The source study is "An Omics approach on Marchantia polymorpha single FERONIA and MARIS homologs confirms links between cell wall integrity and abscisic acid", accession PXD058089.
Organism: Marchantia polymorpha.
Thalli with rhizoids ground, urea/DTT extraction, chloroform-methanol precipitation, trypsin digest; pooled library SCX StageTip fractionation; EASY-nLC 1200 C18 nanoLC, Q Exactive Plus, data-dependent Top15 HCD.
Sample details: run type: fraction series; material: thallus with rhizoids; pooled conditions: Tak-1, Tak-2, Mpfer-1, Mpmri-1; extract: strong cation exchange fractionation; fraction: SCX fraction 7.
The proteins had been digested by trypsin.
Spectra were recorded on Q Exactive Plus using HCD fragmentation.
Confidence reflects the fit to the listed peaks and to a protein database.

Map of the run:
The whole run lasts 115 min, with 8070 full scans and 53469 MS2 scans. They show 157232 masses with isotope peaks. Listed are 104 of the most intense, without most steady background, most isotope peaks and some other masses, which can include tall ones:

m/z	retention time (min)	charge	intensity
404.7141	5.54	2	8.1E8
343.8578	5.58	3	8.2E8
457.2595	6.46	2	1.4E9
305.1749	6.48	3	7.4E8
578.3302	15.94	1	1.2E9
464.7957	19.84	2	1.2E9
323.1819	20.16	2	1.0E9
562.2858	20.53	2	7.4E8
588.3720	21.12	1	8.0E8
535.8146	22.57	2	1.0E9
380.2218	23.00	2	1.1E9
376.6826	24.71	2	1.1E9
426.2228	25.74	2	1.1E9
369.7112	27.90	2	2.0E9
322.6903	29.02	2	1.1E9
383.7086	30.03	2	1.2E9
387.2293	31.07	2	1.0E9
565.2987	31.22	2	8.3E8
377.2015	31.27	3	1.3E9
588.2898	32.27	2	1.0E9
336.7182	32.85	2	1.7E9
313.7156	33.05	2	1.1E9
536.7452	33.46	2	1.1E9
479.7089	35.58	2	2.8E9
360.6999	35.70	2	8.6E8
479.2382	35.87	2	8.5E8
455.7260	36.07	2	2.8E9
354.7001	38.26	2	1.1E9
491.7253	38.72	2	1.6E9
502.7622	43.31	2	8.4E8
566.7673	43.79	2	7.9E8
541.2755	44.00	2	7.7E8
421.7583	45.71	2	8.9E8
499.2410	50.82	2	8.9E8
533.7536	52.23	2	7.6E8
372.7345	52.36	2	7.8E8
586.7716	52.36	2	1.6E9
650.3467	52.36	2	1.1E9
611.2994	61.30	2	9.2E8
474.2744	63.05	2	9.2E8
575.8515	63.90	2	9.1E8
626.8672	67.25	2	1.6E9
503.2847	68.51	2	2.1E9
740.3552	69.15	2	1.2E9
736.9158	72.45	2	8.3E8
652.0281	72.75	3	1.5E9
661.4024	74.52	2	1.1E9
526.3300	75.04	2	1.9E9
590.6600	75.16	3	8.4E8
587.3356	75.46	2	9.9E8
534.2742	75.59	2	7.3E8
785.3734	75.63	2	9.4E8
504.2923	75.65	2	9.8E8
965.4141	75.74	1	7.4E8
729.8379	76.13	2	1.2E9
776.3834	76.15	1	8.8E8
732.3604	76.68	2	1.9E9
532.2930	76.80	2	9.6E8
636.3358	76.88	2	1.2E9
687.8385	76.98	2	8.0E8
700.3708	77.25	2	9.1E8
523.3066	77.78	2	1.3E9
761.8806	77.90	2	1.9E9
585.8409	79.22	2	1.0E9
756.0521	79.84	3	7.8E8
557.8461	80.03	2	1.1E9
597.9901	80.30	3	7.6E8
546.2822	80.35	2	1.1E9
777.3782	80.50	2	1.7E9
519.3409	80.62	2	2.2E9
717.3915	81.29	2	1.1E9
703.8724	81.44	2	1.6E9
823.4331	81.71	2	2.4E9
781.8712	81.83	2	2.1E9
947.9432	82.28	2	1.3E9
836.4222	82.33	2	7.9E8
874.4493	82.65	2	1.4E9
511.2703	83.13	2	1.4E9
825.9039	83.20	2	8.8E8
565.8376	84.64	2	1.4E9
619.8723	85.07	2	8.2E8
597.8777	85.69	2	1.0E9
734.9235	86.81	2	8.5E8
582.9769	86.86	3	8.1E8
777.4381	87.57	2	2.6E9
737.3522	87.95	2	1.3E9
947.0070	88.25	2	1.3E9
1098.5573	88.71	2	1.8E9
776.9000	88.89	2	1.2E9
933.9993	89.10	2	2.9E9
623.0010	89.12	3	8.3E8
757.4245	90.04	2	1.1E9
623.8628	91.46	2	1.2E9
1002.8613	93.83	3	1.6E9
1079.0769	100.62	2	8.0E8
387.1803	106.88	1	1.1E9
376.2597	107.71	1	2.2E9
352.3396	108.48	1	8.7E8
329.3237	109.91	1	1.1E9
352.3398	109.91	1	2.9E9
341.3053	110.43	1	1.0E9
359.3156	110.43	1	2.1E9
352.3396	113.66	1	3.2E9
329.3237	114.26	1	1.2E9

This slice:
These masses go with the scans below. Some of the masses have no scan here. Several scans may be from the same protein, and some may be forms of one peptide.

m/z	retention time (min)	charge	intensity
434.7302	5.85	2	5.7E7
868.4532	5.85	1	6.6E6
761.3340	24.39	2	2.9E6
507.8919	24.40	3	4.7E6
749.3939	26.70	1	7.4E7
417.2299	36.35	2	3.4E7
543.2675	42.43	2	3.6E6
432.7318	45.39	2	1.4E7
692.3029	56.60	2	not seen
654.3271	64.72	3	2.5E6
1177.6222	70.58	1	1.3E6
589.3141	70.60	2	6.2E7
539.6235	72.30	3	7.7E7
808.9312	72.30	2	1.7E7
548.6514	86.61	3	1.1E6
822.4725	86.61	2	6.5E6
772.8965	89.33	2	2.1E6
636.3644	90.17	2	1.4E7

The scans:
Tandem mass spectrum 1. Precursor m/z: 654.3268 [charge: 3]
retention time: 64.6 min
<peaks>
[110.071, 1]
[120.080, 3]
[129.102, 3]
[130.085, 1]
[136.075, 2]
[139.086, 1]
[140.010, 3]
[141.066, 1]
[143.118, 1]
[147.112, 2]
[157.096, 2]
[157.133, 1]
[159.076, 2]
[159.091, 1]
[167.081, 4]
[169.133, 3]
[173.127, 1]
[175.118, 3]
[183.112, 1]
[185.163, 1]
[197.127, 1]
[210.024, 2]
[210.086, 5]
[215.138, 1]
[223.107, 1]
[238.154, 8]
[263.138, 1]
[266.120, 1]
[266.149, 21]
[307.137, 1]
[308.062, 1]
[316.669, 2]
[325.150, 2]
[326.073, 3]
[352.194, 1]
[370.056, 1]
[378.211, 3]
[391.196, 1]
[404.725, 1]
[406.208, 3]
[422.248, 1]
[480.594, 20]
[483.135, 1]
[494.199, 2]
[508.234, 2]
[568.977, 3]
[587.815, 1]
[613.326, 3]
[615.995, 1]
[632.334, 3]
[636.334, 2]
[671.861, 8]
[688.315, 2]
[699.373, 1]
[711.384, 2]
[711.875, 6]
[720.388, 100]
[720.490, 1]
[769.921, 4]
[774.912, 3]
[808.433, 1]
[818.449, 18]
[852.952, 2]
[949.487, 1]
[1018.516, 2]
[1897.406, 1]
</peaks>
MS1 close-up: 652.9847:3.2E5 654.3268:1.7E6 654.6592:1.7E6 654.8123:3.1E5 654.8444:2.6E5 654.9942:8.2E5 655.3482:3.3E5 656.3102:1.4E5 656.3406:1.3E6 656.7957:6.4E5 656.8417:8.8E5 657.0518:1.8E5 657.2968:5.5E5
Peak annotations: y1 +R 175.12 | y6 632.33 | y6^2 316.67 | y10 1018.52 | y11^2 +R 587.82 | y13^2 +PA 671.86 | y14^2 +P 720.39 | y15^2 +V 769.92 | y16^2 +P 818.45 | b2 +GT 159.08 | b3 +S[Phospho] 326.07 | y14-H2O^2 711.38 | y14-NH3^2 711.88 | y17-H3PO4^2 852.95 | b2-H2O 141.07 | b3-H2O 308.06 | b4-H3PO4 325.15 | internal PV-CO 169.13 | internal PV 197.13 | internal PPA 266.15 | internal PPAR 422.25 | imm(F) 120.08
Interpretation: GTS[Phospho]PVPPARPFAAPSVSSR (99%)
Protein: Protein kinase domain-containing protein (AXG93_3271s1050, A0A176VPD0)

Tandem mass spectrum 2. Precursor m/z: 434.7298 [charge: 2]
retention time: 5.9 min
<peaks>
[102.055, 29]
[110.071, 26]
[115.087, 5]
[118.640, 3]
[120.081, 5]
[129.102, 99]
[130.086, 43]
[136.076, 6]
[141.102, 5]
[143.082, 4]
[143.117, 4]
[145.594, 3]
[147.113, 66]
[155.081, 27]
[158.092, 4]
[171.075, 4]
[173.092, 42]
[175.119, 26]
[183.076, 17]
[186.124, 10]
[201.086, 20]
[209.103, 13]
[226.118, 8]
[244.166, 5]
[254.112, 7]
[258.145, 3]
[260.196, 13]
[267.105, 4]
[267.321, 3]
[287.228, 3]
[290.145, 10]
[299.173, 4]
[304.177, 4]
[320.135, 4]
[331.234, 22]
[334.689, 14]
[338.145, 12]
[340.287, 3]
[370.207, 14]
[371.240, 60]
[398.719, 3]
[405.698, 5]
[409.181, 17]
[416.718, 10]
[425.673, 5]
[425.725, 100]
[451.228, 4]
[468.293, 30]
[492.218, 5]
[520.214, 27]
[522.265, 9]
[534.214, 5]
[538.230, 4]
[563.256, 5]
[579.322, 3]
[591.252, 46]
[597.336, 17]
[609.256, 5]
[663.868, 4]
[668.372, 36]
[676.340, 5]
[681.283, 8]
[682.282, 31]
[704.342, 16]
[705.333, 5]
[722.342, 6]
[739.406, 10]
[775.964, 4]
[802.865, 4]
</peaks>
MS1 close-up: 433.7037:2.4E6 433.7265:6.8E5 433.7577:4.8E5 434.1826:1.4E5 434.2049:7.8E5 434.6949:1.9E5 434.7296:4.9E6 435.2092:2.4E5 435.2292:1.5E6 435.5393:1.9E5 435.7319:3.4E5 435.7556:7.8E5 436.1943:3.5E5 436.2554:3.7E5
Peak annotations: y1 +K 147.11 | y2 +L 260.20 | y3 +A 331.23 | y4 +H 468.29 | y5 +E 597.34 | y5^2 299.17 | y6 +A 668.37 | y6^2 334.69 | y7 +A 739.41 | y7^2 370.21 | b2 +EA 201.09 | b5 +AEH 538.23 | b6 +A 609.26 | b7 +L 722.34 | y1-H2O 129.10 | y1-NH3 130.09 | y5-H2O 579.32 | b2-H2O 183.08 | b3-H2O 254.11 | b5-H2O 520.21 | b6-H2O 591.25 | b7-H2O 704.34 | a1 102.06 | a2 173.09 | precursor-H2O^2 425.73 | internal AA-CO 115.09 | internal AA 143.08 | internal HA 209.10 | internal AEH-H2O 320.14 | internal AEH 338.15 | internal AAEH 409.18 | internal EHAL 451.23 | imm(H) 110.07
Interpretation: EAAEHALK (99%)
Protein: Cysteine proteinase inhibitor (AXG93_1713s1030, A0A176VSA5)

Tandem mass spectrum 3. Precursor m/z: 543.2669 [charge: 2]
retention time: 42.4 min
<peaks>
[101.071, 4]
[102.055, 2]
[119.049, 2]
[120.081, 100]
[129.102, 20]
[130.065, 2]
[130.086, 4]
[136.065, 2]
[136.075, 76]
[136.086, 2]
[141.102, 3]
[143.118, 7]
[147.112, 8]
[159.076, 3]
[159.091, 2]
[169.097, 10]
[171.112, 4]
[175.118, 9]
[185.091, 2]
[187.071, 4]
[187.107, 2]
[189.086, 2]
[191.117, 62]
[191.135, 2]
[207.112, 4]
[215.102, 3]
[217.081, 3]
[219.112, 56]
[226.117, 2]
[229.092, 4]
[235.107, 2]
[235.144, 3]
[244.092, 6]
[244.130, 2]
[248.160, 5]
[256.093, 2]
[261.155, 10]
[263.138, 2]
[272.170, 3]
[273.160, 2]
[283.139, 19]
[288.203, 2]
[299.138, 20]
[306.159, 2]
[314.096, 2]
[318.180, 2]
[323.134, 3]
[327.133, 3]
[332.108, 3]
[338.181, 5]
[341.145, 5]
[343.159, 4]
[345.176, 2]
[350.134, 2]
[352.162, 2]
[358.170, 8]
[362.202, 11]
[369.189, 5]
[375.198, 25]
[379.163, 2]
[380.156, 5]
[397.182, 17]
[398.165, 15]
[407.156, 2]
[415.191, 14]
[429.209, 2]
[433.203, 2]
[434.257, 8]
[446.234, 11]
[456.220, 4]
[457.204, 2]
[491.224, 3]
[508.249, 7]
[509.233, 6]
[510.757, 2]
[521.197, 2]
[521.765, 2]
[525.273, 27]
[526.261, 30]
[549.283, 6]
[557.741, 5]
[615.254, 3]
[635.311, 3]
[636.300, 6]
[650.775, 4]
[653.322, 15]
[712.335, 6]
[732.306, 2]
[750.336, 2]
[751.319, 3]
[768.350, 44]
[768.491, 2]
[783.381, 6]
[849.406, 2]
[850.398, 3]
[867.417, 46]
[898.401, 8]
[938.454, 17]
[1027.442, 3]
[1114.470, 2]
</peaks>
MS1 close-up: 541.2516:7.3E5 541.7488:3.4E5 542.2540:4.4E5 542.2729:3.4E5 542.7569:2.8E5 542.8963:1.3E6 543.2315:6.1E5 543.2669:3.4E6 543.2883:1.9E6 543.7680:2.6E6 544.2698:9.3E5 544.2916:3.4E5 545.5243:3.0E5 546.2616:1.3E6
Peak annotations: y1 +K 147.11 | y2 +T 248.16 | y3 +N 362.20 | y4^2 +Y 263.14 | y5 +Q 653.32 | y6 +D 768.35 | y7 +V 867.42 | y8 +A 938.45 | b2 +FA 219.11 | b3 +V 318.18 | b4 +D 433.20 | y1-H2O 129.10 | y1-NH3 130.09 | y3-NH3 345.18 | y5-H2O 635.31 | y5-NH3 636.30 | y6-H2O 750.34 | y6-NH3 751.32 | y7-H2O 849.41 | y7-NH3 850.40 | b4-H2O 415.19 | a2 191.12 | internal AV-CO 143.12 | internal AV 171.11 | internal VD-CO 187.11 | internal VD 215.10 | internal DQ 244.09 | internal VDQ 343.16 | internal YNT 379.16 | internal DQY 407.16 | internal DQYN 521.20 | imm(Q) 101.07 | imm(F) 120.08 | imm(Y) 136.08
Interpretation: FAVDQYNTK (99%)
Protein: Cysteine proteinase inhibitor (AXG93_1713s1030, A0A176VSA5)
Looks chimeric with: YYADSEDAYDMRK (3+, m/z 542.90): b2 327.13 | y4 549.28 | y6 783.38 | y7 898.40 | y8 1027.44

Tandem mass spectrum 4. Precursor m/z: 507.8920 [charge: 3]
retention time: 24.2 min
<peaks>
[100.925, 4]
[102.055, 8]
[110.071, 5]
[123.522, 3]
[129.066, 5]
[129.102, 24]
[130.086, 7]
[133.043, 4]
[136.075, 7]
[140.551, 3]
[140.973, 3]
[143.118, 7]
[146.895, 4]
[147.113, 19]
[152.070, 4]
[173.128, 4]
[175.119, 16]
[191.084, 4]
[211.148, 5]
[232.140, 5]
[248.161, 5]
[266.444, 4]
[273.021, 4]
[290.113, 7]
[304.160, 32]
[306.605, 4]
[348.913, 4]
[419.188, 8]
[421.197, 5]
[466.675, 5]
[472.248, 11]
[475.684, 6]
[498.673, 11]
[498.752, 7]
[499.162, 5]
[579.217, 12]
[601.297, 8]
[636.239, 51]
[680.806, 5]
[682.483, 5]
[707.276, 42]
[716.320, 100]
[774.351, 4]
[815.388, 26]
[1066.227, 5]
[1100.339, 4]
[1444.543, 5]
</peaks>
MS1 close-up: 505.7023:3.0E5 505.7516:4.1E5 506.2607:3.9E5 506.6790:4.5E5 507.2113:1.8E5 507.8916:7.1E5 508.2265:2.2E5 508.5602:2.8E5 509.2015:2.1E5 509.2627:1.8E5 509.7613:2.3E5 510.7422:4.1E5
Peak annotations: y1 +R 175.12 | y2 +E 304.16 | y3 +D 419.19 | y4 +C[Carbamidomethyl] 579.22 | y4^2 290.11 | y5 +G 636.24 | y6 +A 707.28 | b4 472.25 | b5 +E 601.30 | b6 +D 716.32 | b7 +V 815.39 | internal AG 129.07 | imm(E) 102.06 | imm(C(cam)) 133.04
Interpretation: RVSEEDVAGC[Carbamidomethyl]DER (99%)
Protein: S1 motif domain-containing protein (AXG93_3384s1210, A0A176WEU9)

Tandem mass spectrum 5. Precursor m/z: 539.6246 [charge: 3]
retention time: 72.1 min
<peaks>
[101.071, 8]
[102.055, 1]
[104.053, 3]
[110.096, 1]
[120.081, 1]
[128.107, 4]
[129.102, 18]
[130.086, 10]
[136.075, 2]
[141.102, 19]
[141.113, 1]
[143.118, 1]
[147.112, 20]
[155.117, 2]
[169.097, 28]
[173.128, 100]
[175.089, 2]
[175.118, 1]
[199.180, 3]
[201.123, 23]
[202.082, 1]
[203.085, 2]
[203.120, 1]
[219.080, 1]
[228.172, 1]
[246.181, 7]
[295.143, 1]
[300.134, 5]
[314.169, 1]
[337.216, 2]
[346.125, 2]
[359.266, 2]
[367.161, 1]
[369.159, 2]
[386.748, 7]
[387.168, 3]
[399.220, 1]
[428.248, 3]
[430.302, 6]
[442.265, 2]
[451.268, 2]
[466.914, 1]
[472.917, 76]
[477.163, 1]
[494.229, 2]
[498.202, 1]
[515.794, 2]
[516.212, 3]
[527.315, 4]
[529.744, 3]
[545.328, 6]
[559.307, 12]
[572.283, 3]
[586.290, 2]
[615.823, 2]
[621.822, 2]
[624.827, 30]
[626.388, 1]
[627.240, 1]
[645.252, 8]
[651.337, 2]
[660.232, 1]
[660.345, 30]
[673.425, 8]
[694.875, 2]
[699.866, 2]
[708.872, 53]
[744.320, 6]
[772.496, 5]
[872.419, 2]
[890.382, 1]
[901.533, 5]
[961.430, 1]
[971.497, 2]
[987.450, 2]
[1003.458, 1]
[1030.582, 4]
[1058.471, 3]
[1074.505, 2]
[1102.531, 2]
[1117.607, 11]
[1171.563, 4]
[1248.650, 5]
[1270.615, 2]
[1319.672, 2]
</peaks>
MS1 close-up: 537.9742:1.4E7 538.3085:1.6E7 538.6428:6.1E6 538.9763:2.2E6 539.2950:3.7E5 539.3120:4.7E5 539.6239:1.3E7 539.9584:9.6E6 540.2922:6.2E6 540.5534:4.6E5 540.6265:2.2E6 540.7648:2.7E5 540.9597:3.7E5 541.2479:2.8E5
Peak annotations: y1 +K 147.11 | y2 +V 246.18 | y3 +L 359.27 | y4 +A 430.30 | y5 +D 545.33 | y6 +K 673.43 | y6^2 337.22 | y7 +V 772.50 | y7^2 386.75 | y8 +E 901.53 | y8^2 451.27 | y9 +E 1030.58 | y9^2 515.79 | y10 +S 1117.61 | y10^2 559.31 | y11 +M 1248.65 | y11^2 624.83 | y12 +A 1319.67 | y12^2 660.35 | y13^2 +P 708.87 | y13^3 472.92 | b2 +TV 201.12 | y1-H2O 129.10 | y1-NH3 130.09 | y2-H2O 228.17 | y5-H2O 527.32 | y8-H2O^2 442.27 | y11-H2O^2 615.82 | y12-H2O^2 651.34 | y13-H2O^2 699.87 | a2 173.13 | internal PA-CO 141.10 | internal PA 169.10 | internal AM-CO 175.09 | internal AM 203.09 | internal MS 219.08 | internal SEE 346.13 | internal PAMS 387.17 | internal DALV 399.22 | internal KDAL 428.25 | internal MSEE 477.16 | internal PAMSE 516.21 | internal PAMSEE 645.25 | imm(E) 102.06 | imm(M) 104.05
Interpretation: TVPAMSEEVKDALVK (99%)
Protein: S1 motif domain-containing protein (AXG93_3384s1210, A0A176WEU9)

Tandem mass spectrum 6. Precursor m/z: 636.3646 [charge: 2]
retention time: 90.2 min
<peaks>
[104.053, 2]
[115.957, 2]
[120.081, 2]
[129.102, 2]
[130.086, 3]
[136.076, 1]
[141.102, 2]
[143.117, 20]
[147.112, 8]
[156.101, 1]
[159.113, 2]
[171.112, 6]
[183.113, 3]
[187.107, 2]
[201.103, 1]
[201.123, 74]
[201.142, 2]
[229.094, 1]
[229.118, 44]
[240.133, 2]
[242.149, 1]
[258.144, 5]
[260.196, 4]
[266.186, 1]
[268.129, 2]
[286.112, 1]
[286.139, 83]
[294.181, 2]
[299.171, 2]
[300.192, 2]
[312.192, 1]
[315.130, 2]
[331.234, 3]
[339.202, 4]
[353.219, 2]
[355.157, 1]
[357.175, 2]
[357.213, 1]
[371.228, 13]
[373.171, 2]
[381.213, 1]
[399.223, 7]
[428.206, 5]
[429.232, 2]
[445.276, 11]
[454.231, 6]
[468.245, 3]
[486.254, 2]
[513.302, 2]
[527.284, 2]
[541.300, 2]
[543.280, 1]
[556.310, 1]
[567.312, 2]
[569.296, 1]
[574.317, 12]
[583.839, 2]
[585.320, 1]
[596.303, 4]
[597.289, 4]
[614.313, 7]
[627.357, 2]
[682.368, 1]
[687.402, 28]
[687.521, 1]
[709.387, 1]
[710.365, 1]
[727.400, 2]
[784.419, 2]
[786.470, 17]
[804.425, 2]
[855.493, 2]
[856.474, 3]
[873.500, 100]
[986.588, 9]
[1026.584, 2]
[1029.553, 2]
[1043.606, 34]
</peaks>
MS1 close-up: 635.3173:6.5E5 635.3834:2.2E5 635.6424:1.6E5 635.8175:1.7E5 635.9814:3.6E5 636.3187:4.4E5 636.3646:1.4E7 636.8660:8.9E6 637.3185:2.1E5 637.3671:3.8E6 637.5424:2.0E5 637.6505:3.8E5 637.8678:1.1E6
Peak annotations: y1 +K 147.11 | y2 +I 260.20 | y3 +A 331.23 | y4 +N 445.28 | y5 +E 574.32 | y6 +L 687.40 | y7 +V 786.47 | y8 +S 873.50 | y9 +I 986.59 | y10 +G 1043.61 | b2 +DL 229.12 | b3 +G 286.14 | b4 +I 399.22 | b5 +S 486.25 | b6 +V 585.32 | y1-H2O 129.10 | y1-NH3 130.09 | y5-H2O 556.31 | y8-H2O 855.49 | y8-NH3 856.47 | y10-NH3 1026.58 | y10-H2O^2 513.30 | b3-H2O 268.13 | b4-H2O 381.21 | b5-H2O 468.25 | b6-H2O 567.31 | a2 201.12 | a3 258.14 | a4 371.23 | precursor-H2O^2 627.36 | internal LG-CO 143.12 | internal SV-CO 159.11 | internal LG 171.11 | internal SV 187.11 | internal NAI 299.17 | internal ISV 300.19 | internal ENA 315.13 | internal LEN 357.18 | internal GISV 357.21 | internal SVLE 429.23
Interpretation: DLGISVLENAIK (99%)
Protein: S1 motif domain-containing protein (AXG93_3384s1210, A0A176WEU9)

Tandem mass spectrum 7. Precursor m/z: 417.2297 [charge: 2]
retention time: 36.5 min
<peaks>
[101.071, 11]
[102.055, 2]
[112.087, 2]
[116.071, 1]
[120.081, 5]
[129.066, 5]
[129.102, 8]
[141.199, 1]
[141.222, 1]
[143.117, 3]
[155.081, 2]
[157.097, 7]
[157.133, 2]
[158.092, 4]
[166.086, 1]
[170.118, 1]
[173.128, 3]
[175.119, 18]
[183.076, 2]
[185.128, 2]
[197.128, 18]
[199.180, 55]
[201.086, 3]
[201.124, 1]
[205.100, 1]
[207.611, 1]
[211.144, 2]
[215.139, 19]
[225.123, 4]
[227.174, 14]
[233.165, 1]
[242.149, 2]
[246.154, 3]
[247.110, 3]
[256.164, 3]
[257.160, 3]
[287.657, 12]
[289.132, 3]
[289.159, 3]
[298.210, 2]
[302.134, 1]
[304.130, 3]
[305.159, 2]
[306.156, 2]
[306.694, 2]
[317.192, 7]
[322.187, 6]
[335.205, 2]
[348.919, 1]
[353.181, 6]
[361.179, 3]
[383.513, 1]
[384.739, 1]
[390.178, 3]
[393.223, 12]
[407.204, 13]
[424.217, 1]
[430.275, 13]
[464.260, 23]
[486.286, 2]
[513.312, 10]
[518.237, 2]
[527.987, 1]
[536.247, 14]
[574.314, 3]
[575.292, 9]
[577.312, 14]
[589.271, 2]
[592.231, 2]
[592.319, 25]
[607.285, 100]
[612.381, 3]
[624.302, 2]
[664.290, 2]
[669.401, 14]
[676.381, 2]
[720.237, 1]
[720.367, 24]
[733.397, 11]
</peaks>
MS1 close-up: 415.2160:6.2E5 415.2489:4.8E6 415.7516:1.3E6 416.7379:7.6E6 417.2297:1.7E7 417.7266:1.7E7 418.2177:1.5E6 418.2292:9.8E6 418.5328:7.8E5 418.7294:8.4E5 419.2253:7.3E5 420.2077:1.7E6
Peak annotations: y1 +R 175.12 | y2 +M 306.16 | y3 +T 407.20 | y4 +E 536.25 | y5 +A 607.29 | y6 +L 720.37 | b2 +LL 227.17 | b3 +A 298.21 | y1-NH3 158.09 | y2-NH3 289.13 | y3-NH3 390.18 | y4-H2O 518.24 | y5-H2O 589.27 | a2 199.18 | internal LA-CO 157.13 | internal AE-H2O 183.08 | internal LA 185.13 | internal AE 201.09 | internal AET 302.13 | imm(E) 102.06 | imm(R-NH3) 112.09
Interpretation: LLAETMR (99%)
Protein: S1 motif domain-containing protein (AXG93_3384s1210, A0A176WEU9)

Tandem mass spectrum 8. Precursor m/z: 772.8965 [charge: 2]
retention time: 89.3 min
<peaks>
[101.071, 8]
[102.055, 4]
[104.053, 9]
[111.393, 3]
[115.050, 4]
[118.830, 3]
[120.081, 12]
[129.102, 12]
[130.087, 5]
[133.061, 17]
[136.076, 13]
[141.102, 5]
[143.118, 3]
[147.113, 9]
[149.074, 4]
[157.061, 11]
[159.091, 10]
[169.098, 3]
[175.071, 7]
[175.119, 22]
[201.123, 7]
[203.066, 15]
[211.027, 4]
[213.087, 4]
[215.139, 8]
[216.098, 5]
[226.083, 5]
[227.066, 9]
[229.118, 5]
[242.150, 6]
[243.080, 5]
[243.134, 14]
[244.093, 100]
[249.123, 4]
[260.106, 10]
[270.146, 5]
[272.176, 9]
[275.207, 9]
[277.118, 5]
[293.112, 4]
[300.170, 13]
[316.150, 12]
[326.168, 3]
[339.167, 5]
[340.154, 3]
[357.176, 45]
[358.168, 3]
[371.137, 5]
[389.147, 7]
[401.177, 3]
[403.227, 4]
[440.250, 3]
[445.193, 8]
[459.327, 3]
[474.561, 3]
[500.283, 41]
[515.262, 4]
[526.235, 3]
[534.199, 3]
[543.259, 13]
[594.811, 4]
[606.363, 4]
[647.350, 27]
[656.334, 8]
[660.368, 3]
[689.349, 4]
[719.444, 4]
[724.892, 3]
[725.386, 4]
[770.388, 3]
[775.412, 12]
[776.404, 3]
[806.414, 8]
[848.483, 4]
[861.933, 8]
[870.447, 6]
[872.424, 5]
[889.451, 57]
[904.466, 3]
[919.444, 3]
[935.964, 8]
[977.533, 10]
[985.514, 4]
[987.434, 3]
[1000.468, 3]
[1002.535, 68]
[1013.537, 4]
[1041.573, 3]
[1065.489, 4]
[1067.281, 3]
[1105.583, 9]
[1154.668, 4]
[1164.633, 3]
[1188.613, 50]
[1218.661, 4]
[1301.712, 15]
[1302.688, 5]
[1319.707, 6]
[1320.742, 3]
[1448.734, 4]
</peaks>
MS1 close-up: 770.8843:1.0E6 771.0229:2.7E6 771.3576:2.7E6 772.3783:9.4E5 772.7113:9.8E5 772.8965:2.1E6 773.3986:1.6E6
Peak annotations: y1 +R 175.12 | y3 +LD 403.23 | y4 +P 500.28 | y5 +F 647.35 | y6 +Q 775.41 | y7 +N 889.45 | y8 +L 1002.54 | y9 +W 1188.61 | y9^2 594.81 | b2 +DQ 244.09 | b3 +L 357.18 | b4 +W 543.26 | b5 +L 656.33 | b6 +N 770.39 | y7-NH3 872.42 | y8-NH3 985.51 | b2-H2O 226.08 | b2-NH3 227.07 | b3-H2O 339.17 | a2 216.10 | a4 515.26 | internal LD-CO 201.12 | internal LD 229.12 | internal QL 242.15 | internal LW-CO 272.18 | internal LW 300.17 | internal PLD 326.17 | imm(Q) 101.07 | imm(F) 120.08 | imm(W) 159.09
Interpretation: DQLWLNQFPLDR (99%)
Protein: Mediator of RNA polymerase II transcription subunit 6 (MED6, A0A176WU55)

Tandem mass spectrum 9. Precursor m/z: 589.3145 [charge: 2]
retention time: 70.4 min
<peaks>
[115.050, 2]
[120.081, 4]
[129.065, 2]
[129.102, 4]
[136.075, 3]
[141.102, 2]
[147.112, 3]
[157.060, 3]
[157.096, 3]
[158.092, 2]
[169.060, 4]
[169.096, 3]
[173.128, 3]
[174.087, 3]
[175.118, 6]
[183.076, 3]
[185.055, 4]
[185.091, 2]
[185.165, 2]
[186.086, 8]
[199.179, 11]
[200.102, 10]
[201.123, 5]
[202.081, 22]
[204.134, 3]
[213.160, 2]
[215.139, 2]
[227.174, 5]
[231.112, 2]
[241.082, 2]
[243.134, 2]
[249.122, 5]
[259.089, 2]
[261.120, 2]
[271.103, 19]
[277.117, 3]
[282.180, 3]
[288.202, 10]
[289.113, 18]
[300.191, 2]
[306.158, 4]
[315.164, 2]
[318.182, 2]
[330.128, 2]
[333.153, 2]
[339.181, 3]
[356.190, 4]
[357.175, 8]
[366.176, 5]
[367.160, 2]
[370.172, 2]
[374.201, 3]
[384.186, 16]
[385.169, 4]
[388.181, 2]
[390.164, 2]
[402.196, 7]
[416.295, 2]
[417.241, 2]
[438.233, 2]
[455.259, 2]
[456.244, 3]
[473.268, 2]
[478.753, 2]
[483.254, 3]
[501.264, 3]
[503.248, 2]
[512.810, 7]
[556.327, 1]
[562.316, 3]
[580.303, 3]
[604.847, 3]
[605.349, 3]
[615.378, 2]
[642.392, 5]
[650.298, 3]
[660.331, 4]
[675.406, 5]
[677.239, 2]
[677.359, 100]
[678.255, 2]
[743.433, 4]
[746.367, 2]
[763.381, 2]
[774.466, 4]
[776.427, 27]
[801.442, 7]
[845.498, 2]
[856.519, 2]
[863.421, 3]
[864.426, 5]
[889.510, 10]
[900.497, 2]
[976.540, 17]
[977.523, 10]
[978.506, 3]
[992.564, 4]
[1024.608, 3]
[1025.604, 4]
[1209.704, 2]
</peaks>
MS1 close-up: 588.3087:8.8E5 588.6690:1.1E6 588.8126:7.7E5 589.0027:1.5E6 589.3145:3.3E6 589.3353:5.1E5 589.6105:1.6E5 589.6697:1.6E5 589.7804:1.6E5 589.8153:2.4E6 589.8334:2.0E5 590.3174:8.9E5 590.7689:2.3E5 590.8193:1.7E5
Peak annotations: y1 +R 175.12 | y2 +L 288.20 | y3 +E 417.24 | y4 +Y 580.30 | y5 +P 677.36 | y5^2 339.18 | y6 +V 776.43 | y7 +L 889.51 | y8 +S 976.54 | b2 +SN 202.08 | b3 +S 289.11 | b4 +L 402.20 | b5 +V 501.26 | y1-NH3 158.09 | y5-NH3 660.33 | b2-NH3 185.06 | b3-H2O 271.10 | b4-H2O 384.19 | b4-NH3 385.17 | b5-H2O 483.25 | a2 174.09 | a3 261.12 | a4 374.20 | a5 473.27 | internal SL-CO 173.13 | internal LV-CO 185.17 | internal SL 201.12 | internal LV 213.16 | internal EL-CO 215.14 | internal EL 243.13 | internal SLV-H2O 282.18 | internal SLV 300.19 | internal NSL 315.16 | internal PYE 390.16 | internal PYEL 503.25 | imm(Y) 136.08
Interpretation: SNSLVPYELR (99%)
Protein: Cysteine proteinase inhibitor (AXG93_1713s1030, A0A176VSA5)
Looks chimeric with: LLEEAPSPALTPELRK (3+, m/z 588.67): y1 147.11 | b2 227.17 | y3 416.30 | y5 642.39 | y6 743.43 | y7 856.52 | y9 1024.61

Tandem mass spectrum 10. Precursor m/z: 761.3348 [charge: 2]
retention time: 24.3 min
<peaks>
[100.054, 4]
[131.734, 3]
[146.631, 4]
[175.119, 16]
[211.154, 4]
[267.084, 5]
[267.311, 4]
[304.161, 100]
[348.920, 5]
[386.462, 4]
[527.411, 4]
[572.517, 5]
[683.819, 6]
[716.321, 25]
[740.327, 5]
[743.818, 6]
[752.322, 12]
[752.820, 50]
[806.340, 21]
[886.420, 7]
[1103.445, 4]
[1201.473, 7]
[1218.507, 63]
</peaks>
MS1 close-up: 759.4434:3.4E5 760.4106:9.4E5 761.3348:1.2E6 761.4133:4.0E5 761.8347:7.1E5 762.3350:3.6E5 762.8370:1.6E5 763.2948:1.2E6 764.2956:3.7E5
Same neutral mass as scan 4, at another charge and at about the same time. Shared peaks include that scan's b6, y1 and y2.
Peak annotations: y1 +R 175.12 | y2 +E 304.16 | y7 806.34 | b6 716.32 | b8 +VA 886.42 | b11 +GC[Carbamidomethyl]D 1218.51 | b11-NH3 1201.47 | precursor-H2O^2 752.32 | precursor-NH3^2 752.82
Interpretation: RVSEEDVAGC[Carbamidomethyl]DER (90%)
Protein: S1 motif domain-containing protein (AXG93_3384s1210, A0A176WEU9)

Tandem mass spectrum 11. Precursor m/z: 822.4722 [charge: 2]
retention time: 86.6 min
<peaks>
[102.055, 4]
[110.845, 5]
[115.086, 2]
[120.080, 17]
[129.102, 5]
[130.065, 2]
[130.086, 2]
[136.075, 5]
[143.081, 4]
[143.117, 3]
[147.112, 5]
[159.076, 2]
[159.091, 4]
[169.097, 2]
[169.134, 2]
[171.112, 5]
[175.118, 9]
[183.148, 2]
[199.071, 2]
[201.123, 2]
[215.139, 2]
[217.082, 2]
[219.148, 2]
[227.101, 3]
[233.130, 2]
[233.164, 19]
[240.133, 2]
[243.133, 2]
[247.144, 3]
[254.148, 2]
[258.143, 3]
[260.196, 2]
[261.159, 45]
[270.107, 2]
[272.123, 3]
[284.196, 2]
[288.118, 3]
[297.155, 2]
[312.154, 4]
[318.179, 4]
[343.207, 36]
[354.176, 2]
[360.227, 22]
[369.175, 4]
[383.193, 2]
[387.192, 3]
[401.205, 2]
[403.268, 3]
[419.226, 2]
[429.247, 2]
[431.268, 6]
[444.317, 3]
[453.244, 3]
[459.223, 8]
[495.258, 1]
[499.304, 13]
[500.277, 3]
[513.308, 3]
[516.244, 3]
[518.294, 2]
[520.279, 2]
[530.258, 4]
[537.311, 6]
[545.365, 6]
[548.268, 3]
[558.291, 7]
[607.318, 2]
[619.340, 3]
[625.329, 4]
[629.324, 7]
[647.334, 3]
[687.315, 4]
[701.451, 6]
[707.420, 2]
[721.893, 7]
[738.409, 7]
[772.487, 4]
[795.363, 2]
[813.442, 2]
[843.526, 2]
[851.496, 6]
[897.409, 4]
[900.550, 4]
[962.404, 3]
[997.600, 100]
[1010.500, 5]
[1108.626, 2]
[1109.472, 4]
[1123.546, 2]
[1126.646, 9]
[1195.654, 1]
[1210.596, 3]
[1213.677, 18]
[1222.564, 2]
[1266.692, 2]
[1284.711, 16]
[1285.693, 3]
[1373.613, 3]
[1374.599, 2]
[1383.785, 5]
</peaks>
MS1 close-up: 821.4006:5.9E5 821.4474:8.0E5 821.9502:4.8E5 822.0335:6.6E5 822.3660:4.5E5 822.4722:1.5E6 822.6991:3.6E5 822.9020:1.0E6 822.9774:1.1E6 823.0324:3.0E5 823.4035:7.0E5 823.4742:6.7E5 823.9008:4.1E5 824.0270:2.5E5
Peak annotations: y1 +K 147.11 | y2 +L 260.20 | y4 +AL 444.32 | y5 +T 545.37 | y7 +GV 701.45 | y8 +A 772.49 | y9 +A 843.53 | y10 +G 900.55 | y11 +P 997.60 | y11^2 499.30 | y12 +E 1126.65 | y13 +S 1213.68 | y14 +A 1284.71 | y15 +V 1383.79 | b2 +LF 261.16 | b3 +V 360.23 | b4 +A 431.27 | b5 +S 518.29 | b6 +E 647.33 | y1-H2O 129.10 | y1-NH3 130.09 | y12-H2O 1108.63 | y13-H2O 1195.65 | y14-H2O 1266.69 | b6-H2O 629.32 | a2 233.16 | a4 403.27 | a6 619.34 | internal AA-CO 115.09 | internal AA 143.08 | internal VA-CO 143.12 | internal AS 159.08 | internal VA 171.11 | internal SE-H2O 199.07 | internal VT 201.12 | internal SE 217.08 | internal FV-CO 219.15 | internal EP 227.10 | internal VAS-H2O 240.13 | internal FV 247.14 | internal VAS 258.14 | internal ASE-H2O 270.11 | internal ASE 288.12 | internal PGAA 297.16 | internal FVA 318.18 | internal PGAAG 354.18 | internal PGAAGV 453.24 | imm(E) 102.06 | imm(F) 120.08
Interpretation: LFVASEPGAAGVTALLK (99%)
Protein: Trafficking protein particle complex subunit (AXG93_684s1210, A0A176W8W5)

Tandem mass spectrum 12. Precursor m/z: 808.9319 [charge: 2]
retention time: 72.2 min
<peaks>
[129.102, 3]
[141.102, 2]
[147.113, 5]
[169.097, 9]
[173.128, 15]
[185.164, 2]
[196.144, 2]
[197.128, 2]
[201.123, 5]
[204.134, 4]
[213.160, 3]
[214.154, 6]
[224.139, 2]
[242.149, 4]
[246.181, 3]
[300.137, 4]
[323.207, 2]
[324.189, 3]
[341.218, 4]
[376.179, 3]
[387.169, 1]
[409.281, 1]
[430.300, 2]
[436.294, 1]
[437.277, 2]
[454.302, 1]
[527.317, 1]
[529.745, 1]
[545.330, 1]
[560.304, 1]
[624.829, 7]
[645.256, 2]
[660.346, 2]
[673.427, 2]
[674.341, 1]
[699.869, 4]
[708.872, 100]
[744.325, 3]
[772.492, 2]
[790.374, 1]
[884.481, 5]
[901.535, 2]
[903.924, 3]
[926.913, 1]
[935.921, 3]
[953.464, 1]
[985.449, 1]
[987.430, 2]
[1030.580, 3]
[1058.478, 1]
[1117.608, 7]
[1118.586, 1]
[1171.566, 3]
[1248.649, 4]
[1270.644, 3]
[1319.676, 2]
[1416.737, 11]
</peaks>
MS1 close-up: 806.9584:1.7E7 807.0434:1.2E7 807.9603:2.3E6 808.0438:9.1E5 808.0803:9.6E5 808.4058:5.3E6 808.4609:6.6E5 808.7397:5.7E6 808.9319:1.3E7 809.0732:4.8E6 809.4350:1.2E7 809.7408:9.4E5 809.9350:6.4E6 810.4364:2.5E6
Same neutral mass as scan 5, at another charge and at about the same time. The peaks in common include that scan's y8, y9, y10, y11, y11^2, y12, y12^2 and y13^2.
Peak annotations: y1 +K 147.11 | y2 +V 246.18 | y4 +AL 430.30 | y5 +D 545.33 | y6 +K 673.43 | y7 +V 772.49 | y8 +E 901.54 | y9 +E 1030.58 | y10 +S 1117.61 | y11 +M 1248.65 | y11^2 624.83 | y12 +A 1319.68 | y12^2 660.35 | y13 +P 1416.74 | y13^2 708.87 | b2 +TV 201.12 | y1-H2O 129.10 | y5-H2O 527.32 | y13-H2O^2 699.87 | a2 173.13 | internal PA-CO 141.10 | internal PA 169.10 | internal LV-CO 185.16 | internal VP 197.13 | internal LV 213.16 | internal PAM 300.14 | internal PAMS 387.17 | internal PAMSEE 645.26
Interpretation: TVPAMSEEVKDALVK (99%)
Protein: S1 motif domain-containing protein (AXG93_3384s1210, A0A176WEU9)

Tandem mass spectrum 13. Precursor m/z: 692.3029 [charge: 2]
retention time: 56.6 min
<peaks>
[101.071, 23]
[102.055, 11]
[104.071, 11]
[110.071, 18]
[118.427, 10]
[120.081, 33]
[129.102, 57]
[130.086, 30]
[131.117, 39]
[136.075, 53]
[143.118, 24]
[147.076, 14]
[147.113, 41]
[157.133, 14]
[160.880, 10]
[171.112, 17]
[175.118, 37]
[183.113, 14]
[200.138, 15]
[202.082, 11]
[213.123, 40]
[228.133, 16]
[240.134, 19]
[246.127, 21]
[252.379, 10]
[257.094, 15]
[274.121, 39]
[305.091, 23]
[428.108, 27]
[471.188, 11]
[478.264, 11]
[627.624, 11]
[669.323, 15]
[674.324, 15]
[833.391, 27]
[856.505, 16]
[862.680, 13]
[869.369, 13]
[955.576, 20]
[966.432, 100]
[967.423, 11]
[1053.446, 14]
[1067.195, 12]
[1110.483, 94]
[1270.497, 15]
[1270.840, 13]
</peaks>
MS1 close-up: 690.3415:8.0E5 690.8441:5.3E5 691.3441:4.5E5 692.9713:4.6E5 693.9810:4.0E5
Peak annotations: y1 +R 175.12 | y6 869.37 | y7 +P 966.43 | y8 +S 1053.45 | y9 +G 1110.48 | y10 +C[Carbamidomethyl] 1270.50 | b2 +LC[Carbamidomethyl] 274.12 | a2 246.13 | internal C[Carbamidomethyl]GS 305.09 | imm(E) 102.06 | imm(Y) 136.08
Interpretation: LC[Carbamidomethyl]GSPSEEYWR (99%)
Protein: Protein kinase domain-containing protein (AXG93_3271s1050, A0A176VPD0)

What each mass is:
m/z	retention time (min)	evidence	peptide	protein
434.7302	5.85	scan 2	EAAEHALK	Cysteine proteinase inhibitor (A0A176VSA5)
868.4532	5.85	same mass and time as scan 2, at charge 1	EAAEHALK	Cysteine proteinase inhibitor (A0A176VSA5)
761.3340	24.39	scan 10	RVSEEDVAGC[Carbamidomethyl]DER	S1 motif domain-containing protein (A0A176WEU9)
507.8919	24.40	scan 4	RVSEEDVAGC[Carbamidomethyl]DER	S1 motif domain-containing protein (A0A176WEU9)
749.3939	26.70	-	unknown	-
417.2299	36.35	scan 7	LLAETMR	S1 motif domain-containing protein (A0A176WEU9)
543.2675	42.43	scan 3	FAVDQYNTK	Cysteine proteinase inhibitor (A0A176VSA5)
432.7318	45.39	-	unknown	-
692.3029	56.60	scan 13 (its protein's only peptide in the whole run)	LC[Carbamidomethyl]GSPSEEYWR	Protein kinase domain-containing protein (A0A176VPD0) (rests on one peptide)
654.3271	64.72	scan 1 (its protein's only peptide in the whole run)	GTS[Phospho]PVPPARPFAAPSVSSR	Protein kinase domain-containing protein (A0A176VPD0) (rests on one peptide)
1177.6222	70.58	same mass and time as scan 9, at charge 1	SNSLVPYELR	Cysteine proteinase inhibitor (A0A176VSA5)
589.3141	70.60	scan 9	SNSLVPYELR	Cysteine proteinase inhibitor (A0A176VSA5)
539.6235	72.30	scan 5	TVPAMSEEVKDALVK	S1 motif domain-containing protein (A0A176WEU9)
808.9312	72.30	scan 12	TVPAMSEEVKDALVK	S1 motif domain-containing protein (A0A176WEU9)
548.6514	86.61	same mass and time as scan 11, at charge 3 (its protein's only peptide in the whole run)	LFVASEPGAAGVTALLK	Trafficking protein particle complex subunit (A0A176W8W5) (rests on one peptide)
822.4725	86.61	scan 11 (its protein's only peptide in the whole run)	LFVASEPGAAGVTALLK	Trafficking protein particle complex subunit (A0A176W8W5) (rests on one peptide)
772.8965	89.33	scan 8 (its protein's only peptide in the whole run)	DQLWLNQFPLDR	MED6 (rests on one peptide)
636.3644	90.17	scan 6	DLGISVLENAIK	S1 motif domain-containing protein (A0A176WEU9)

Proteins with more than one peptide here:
- Scans 1 and 13: 2 peptides of Protein kinase domain-containing protein (AXG93_3271s1050, A0A176VPD0). These scans cover residues 390-400 and 575-593 of its 913 residues.
- Scans 2, 3 and 9: 3 peptides of Cysteine proteinase inhibitor (AXG93_1713s1030, A0A176VSA5). These scans cover residues 216-224, 363-370 and 376-385 of its 436 residues.
- Scans 4, 5, 6, 7, 10 and 12: 4 peptides of S1 motif domain-containing protein (AXG93_3384s1210, A0A176WEU9). These scans cover residues 89-101, 176-190, 257-268 and 297-303 of its 340 residues.